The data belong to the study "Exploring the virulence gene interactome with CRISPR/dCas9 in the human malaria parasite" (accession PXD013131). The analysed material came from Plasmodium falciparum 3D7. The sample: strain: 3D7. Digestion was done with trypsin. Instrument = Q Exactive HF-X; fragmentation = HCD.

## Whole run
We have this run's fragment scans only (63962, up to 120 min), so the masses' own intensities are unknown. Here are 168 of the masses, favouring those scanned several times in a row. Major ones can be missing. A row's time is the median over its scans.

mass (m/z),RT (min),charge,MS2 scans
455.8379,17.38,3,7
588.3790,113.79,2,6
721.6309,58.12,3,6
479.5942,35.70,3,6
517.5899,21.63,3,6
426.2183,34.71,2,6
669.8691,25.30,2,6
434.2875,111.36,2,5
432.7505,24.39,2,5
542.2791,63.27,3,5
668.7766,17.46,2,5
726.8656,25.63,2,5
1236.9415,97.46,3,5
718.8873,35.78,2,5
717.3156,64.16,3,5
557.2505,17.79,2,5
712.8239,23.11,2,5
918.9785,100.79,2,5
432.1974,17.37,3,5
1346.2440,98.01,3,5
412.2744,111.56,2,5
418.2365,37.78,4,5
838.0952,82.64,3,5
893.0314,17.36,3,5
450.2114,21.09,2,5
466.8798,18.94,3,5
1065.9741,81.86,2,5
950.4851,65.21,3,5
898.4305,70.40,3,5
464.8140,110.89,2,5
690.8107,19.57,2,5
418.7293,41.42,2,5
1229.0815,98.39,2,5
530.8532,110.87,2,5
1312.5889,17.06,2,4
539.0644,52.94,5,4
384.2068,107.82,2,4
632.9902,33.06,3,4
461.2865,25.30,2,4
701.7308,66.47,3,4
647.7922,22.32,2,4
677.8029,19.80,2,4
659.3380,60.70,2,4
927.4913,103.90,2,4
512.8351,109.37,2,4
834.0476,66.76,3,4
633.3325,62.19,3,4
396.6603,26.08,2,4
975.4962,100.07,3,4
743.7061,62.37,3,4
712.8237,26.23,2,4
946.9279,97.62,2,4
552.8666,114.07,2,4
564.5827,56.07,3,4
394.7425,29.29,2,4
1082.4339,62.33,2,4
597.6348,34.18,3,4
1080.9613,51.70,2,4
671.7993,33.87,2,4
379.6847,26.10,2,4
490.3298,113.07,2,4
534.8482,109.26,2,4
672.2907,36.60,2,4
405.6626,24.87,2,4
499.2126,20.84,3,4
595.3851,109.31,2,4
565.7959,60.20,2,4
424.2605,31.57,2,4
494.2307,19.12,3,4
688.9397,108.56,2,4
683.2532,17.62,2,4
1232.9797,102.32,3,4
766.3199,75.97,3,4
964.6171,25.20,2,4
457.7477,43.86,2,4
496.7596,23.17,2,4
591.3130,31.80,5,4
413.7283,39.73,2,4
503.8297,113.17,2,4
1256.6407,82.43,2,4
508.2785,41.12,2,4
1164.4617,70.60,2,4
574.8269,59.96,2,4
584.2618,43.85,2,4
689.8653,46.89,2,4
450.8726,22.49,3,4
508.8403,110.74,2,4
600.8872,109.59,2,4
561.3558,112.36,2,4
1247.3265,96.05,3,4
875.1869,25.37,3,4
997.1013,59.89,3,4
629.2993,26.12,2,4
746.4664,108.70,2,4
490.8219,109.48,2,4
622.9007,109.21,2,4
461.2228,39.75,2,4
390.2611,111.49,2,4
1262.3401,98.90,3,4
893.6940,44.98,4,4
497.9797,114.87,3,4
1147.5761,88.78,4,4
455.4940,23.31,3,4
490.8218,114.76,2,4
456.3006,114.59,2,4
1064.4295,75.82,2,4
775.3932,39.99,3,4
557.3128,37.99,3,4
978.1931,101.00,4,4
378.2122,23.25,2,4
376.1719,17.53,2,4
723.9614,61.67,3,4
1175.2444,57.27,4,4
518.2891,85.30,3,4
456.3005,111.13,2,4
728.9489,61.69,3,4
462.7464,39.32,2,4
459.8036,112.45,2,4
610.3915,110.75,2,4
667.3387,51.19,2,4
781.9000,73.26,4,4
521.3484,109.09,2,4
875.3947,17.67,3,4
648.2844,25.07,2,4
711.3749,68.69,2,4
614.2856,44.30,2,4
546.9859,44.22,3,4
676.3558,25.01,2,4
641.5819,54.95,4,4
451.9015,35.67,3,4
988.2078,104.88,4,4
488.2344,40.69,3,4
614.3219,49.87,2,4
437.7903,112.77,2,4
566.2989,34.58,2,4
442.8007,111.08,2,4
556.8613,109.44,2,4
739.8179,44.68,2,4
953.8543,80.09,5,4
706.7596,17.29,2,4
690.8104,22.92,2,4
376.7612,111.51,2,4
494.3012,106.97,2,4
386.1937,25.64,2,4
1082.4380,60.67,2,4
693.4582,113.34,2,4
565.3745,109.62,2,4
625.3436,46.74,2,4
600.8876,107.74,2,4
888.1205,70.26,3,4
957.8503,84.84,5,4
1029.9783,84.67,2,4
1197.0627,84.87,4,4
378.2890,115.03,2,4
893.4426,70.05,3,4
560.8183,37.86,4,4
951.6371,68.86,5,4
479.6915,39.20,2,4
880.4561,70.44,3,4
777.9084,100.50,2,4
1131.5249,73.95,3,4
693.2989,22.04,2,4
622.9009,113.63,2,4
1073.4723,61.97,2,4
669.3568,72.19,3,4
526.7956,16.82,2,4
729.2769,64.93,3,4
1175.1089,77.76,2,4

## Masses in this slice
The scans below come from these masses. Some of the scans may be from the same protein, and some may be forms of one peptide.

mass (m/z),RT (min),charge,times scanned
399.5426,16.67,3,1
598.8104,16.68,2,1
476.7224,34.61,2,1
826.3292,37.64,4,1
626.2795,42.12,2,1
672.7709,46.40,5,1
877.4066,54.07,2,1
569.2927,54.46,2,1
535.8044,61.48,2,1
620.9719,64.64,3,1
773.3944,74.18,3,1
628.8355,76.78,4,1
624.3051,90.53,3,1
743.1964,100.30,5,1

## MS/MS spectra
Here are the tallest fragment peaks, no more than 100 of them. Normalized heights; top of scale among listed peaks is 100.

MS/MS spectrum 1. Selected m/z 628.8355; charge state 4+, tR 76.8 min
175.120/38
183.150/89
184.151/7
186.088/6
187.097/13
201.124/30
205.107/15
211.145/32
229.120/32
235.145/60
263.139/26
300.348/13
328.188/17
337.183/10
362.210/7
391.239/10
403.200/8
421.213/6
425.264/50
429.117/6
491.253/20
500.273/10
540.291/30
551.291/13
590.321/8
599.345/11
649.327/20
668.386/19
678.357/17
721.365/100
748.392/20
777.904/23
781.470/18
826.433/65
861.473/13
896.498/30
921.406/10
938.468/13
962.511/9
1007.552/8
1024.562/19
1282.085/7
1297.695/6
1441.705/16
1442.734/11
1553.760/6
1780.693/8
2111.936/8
Annotated peaks:
y1	175.120
y3	425.264
y4	540.291
y5	668.386
y6	781.470
y6²⁺	391.239
y7	896.498
y8	1024.562
y12²⁺	721.365
y13²⁺	777.904
y14²⁺	826.433
y14³⁺	551.291
b2	263.139
b3	362.210
b4	491.253
b5	590.321
b7	748.392
b8	861.473
a2	235.145
int(LP-CO)	183.150
int(VT)	201.124
int(LP)	211.145
int(VE)	229.120
int(VVE)	328.188
Suggested sequence: YVVEVTGLPISGSWQDLKDHLR
Confidence: 0.99
Source protein: Serine/arginine-rich splicing factor 1 (PF3D7_0517300, Q8I3T5)

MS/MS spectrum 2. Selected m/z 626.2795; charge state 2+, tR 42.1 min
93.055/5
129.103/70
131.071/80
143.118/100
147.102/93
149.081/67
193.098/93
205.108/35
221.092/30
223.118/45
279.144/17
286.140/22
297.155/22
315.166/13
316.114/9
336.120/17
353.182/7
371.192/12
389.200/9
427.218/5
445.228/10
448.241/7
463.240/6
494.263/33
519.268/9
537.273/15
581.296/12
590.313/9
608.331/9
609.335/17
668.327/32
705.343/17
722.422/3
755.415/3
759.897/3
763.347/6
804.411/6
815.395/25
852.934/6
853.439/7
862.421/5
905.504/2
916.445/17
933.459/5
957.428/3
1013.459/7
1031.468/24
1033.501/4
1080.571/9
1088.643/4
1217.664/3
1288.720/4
Annotated peaks:
y4	494.263
y5	581.296
y6	668.327
y7	815.395
y8	916.445
y9	1031.468
b2	221.092
b3	336.120
y1-H2O	129.103
y9-H2O	1013.459
a2	193.098
Suggested sequence: GYDTFSSPSYK
Confidence: 0.99
Source protein: Subtilisin-like protease 1 (SUB1, Q8I0V0)

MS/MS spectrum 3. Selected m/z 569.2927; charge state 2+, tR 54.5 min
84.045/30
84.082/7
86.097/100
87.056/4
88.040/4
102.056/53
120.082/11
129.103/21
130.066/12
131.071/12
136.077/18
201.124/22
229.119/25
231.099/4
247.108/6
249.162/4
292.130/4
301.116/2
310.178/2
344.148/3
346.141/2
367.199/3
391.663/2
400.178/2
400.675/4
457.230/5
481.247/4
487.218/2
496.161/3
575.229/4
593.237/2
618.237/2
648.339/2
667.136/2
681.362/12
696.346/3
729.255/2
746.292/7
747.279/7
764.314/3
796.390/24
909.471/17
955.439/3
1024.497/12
Annotated peaks:
y2	310.178
y3	367.199
y4	481.247
y6	681.362
y7	796.390
y8	909.471
y9	1024.497
b2	229.119
b4	457.230
y1-H2O	129.103
a2	201.124
int(DID)	344.148
immonium K-NH3	84.082
immonium L/I	86.097
immonium N	87.056
immonium D	88.040
immonium Y	136.077
Suggested sequence: LDIDISNGYK
Confidence: 0.99
Source protein: Kelch protein K13 (PF3D7_1343700, Q8IDQ2)

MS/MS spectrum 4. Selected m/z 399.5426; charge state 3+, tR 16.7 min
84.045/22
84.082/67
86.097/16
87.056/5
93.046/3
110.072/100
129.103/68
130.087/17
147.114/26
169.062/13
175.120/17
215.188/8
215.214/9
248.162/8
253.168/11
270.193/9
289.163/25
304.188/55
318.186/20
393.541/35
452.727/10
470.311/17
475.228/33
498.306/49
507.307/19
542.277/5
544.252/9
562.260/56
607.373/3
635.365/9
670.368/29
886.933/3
Annotated peaks:
y1	175.120
y2	289.163
y4	475.228
y5	562.260
y9²⁺	542.277
b2	270.193
b4	498.306
b5	635.365
b5²⁺	318.186
y5-H2O	544.252
b2-NH3	253.168
a4	470.311
a5	607.373
precursor-H2O³⁺	393.541
immonium E-H2O	84.045
immonium L/I	86.097
immonium N	87.056
immonium H	110.072
Suggested sequence: LRVEHSGENR
Confidence: 0.99
Source protein: Serine/arginine-rich splicing factor 4 (PF3D7_1022400, Q8IJI0)

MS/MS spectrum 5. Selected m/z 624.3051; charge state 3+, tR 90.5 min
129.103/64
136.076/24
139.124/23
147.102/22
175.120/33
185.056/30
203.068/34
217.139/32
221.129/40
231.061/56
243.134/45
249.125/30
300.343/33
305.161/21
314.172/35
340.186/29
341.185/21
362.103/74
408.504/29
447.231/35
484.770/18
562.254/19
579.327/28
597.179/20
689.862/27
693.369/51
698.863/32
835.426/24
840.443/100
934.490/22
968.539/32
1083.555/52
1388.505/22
Annotated peaks:
y1	175.120
y5	579.327
y6	693.369
y7	840.443
y8	968.539
y8²⁺	484.770
y9	1083.555
y12²⁺	698.863
b2	231.061
b3	362.103
y2-NH3	305.161
y12-H2O²⁺	689.862
a2	203.068
int(LE)	243.134
int(LEA)	314.172
Suggested sequence: DDMLEAIDKFNGSIFR
Confidence: 0.99
Source protein: Serine/arginine-rich splicing factor 1 (PF3D7_0517300, Q8I3T5)

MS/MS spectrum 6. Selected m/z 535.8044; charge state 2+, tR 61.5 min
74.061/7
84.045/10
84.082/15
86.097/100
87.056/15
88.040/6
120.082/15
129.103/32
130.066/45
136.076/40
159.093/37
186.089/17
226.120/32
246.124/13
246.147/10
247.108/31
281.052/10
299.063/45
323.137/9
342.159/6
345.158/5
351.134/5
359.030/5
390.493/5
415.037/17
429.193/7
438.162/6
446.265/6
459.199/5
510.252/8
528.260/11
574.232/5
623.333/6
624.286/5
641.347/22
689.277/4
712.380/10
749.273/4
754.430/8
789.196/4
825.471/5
Annotated peaks:
y2	246.147
b3	342.159
b4	429.193
b5	528.260
b6	641.347
b7	754.430
b8	825.471
b5-H2O	510.252
b6-H2O	623.333
immonium L/I	86.097
immonium N	87.056
immonium F	120.082
Suggested sequence: FGHSVLIANI
Confidence: 0.99
Source protein: Kelch protein K13 (PF3D7_1343700, Q8IDQ2)

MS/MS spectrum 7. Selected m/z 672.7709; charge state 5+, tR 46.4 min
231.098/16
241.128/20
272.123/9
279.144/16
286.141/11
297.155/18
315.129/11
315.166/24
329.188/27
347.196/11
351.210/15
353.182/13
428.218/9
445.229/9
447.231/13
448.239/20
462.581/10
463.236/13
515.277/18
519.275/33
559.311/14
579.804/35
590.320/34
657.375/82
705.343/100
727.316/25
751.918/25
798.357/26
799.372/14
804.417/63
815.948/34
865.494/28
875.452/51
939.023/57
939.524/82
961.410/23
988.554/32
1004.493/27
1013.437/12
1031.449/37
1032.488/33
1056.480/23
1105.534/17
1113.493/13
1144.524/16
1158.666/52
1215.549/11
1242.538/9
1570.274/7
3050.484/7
Annotated peaks: nothing assigned
Suggested sequence: no confident match

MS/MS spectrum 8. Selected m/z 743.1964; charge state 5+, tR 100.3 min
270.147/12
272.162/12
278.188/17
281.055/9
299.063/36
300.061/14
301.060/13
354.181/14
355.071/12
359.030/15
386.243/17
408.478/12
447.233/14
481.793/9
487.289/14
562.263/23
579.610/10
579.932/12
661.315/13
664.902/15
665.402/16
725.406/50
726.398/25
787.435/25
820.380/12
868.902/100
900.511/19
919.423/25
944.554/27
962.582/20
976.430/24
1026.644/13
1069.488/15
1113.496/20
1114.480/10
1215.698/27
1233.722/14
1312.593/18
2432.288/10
Annotated peaks: nothing assigned
Suggested sequence: unknown

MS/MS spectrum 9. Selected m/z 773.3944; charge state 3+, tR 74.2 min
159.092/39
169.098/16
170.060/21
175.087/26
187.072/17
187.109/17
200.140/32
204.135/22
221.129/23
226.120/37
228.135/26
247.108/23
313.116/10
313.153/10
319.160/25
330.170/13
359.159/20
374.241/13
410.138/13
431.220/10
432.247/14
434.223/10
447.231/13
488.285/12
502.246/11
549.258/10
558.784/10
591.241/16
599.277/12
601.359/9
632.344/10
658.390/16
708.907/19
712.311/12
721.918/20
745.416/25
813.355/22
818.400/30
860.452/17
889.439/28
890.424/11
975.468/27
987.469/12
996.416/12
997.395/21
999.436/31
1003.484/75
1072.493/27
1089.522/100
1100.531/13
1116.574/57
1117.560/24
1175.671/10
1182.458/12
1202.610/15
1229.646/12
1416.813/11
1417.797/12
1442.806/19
Annotated peaks:
y3	374.241
y4	488.285
y5	601.359
y6	658.390
y7	745.416
y8	860.452
y9	975.468
y10	1089.522
y11	1202.610
b5	632.344
b7	818.400
b8	889.439
b9	1003.484
b9²⁺	502.246
b10	1116.574
b10²⁺	558.784
b11	1229.646
y10-NH3	1072.493
int(DA)	187.072
int(NL-CO)	200.140
int(NL)	228.135
Suggested sequence: KENFLDAANLINDDSGLNNLK
Confidence: 0.50
Other contenders: KENFLDAANLLNDDSGLNNLK (confidence 0.50)
I/L variants: identical fragment masses.
Source protein: Kelch protein K13 (PF3D7_1343700, Q8IDQ2)

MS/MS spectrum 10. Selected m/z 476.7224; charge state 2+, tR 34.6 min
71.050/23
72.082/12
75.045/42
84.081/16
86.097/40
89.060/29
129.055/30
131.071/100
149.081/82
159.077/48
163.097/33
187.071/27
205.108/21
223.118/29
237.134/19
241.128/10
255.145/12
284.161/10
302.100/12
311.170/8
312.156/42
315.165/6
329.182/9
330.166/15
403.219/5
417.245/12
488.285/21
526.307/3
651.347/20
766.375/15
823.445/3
Annotated peaks:
y3	417.245
y4	488.285
y5	651.347
y6	766.375
b2	187.071
b3	302.100
a2	159.077
immonium L/I	86.097
Suggested sequence: DADYAIER
Confidence: 0.99
Source protein: Serine/arginine-rich splicing factor 4 (PF3D7_1022400, Q8IJI0)

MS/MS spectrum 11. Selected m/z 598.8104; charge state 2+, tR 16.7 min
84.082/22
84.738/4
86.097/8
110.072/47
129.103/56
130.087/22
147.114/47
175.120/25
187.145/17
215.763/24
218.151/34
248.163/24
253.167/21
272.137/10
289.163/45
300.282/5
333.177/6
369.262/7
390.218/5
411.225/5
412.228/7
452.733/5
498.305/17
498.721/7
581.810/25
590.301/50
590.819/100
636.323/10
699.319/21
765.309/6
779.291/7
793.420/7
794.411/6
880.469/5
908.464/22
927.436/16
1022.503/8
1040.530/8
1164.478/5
The same neutral mass as scan 4, at another charge and at about the same time. Shared peaks include scan 4's b4, y1 and y2.
Annotated peaks:
y1	175.120
y2	289.163
y6	699.319
y8	927.436
b3	369.262
b4	498.305
b7²⁺	390.218
b8	908.464
b9	1022.503
y2-NH3	272.137
b2-NH3	253.167
a8	880.469
precursor-NH3²⁺	590.301
immonium L/I	86.097
immonium H	110.072
Suggested sequence: LRVEHSGENR
Confidence: 0.99
Source protein: Serine/arginine-rich splicing factor 4 (PF3D7_1022400, Q8IJI0)

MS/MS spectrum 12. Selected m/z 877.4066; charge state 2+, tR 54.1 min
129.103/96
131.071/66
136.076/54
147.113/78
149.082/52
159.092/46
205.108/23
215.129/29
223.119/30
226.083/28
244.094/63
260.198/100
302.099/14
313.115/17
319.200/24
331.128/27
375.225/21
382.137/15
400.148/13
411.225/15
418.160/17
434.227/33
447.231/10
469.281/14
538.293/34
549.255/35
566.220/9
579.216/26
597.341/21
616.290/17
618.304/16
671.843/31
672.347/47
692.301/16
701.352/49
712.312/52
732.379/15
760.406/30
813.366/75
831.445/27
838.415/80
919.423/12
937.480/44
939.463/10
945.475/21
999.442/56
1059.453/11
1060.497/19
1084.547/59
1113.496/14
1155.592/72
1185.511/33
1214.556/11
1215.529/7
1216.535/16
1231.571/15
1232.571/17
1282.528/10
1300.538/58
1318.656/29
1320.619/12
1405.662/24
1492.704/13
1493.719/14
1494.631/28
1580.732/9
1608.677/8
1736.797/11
Annotated peaks:
y1	147.113
y2	260.198
y3	375.225
y4	538.293
y5	701.352
y6	838.415
y7	937.480
y8	1084.547
y9	1155.592
y10	1318.656
y11	1405.662
y12	1492.704
b11	1216.535
b13	1494.631
y1-H2O	129.103
b3-H2O	244.094
b4-H2O	331.128
b5-H2O	418.160
immonium Y	136.076
y12 iso1	1493.719
Suggested sequence: SSSSSYAFVHYYDLK
Confidence: 0.99
Source protein: Serine/arginine-rich splicing factor 4 (PF3D7_1022400, Q8IJI0)

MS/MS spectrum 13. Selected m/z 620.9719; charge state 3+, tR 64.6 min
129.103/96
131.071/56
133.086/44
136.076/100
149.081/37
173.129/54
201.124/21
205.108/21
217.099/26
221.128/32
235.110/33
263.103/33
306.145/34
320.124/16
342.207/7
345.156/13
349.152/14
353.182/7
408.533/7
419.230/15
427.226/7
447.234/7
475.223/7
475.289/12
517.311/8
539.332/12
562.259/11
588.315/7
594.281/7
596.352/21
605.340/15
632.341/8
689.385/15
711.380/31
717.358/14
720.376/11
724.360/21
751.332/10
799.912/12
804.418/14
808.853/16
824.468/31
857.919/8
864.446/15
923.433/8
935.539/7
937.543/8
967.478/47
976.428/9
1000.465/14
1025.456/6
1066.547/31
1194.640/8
Annotated peaks:
y4	475.289
y6	689.385
y7	804.418
y8	967.478
y9	1066.547
y10	1194.640
y14²⁺	799.912
b2	263.103
b3	320.124
y1-H2O	129.103
a2	235.110
immonium Y	136.076
Suggested sequence: FDGAEFKVYDDVTNIK
Confidence: 0.99
Source protein: Serine/arginine-rich splicing factor 4 (PF3D7_1022400, Q8IJI0)

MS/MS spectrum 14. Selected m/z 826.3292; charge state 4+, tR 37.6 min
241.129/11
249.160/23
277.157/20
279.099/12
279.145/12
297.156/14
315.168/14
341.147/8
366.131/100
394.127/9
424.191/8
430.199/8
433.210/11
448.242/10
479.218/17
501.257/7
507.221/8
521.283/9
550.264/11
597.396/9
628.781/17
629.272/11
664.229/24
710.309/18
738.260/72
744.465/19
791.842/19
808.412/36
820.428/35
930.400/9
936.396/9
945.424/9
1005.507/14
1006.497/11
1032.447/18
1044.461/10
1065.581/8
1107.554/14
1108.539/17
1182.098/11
Annotated peaks:
y5	550.264
y9	945.424
y10	1032.447
y12²⁺	628.781
y13²⁺	710.309
y14²⁺	791.842
y16²⁺	930.400
b3	366.131
b4	479.218
int(YDD)	394.127
Suggested sequence: SDYLYDDDNNNNNYYYSHSSNGHNSSSR
Confidence: 0.90
Source protein: Subtilisin-like protease 1 (SUB1, Q8I0V0)

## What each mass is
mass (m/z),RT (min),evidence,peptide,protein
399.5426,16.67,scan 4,LRVEHSGENR,Serine/arginine-rich splicing factor 4 (Q8IJI0)
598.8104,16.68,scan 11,LRVEHSGENR,Serine/arginine-rich splicing factor 4 (Q8IJI0)
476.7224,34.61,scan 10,DADYAIER,Serine/arginine-rich splicing factor 4 (Q8IJI0)
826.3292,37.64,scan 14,SDYLYDDDNNNNNYYYSHSSNGHNSSSR,SUB1
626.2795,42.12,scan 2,GYDTFSSPSYK,SUB1
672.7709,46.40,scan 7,unknown,-
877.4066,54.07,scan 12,SSSSSYAFVHYYDLK,Serine/arginine-rich splicing factor 4 (Q8IJI0)
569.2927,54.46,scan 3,LDIDISNGYK,Kelch protein K13 (Q8IDQ2)
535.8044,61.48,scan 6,FGHSVLIANI,Kelch protein K13 (Q8IDQ2)
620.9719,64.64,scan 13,FDGAEFKVYDDVTNIK,Serine/arginine-rich splicing factor 4 (Q8IJI0)
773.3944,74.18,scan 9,KENFLDAANLINDDSGLNNLK (I or L uncertain),Kelch protein K13 (Q8IDQ2)
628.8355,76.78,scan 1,YVVEVTGLPISGSWQDLKDHLR,Serine/arginine-rich splicing factor 1 (Q8I3T5)
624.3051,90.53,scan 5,DDMLEAIDKFNGSIFR,Serine/arginine-rich splicing factor 1 (Q8I3T5)
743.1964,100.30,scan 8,unknown,-

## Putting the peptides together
- Scans 1 and 5: 2 peptides of Serine/arginine-rich splicing factor 1 (PF3D7_0517300, Q8I3T5). These scans cover residues 111-132 and 156-171 of its 298 residues.
- Scans 2 and 14: 2 peptides of Subtilisin-like protease 1 (SUB1, Q8I0V0). These scans cover residues 279-289 and 294-321 of its 688 residues.
- Scans 3, 6 and 9: 3 peptides of Kelch protein K13 (PF3D7_1343700, Q8IDQ2). These scans cover residues 168-188, 280-289 and 717-726 of its 726 residues.
- Scans 4, 10, 11, 12 and 13: 4 peptides of Serine/arginine-rich splicing factor 4 (PF3D7_1022400, Q8IJI0). These scans cover residues 48-70, 81-90 and 163-178 of its 538 residues.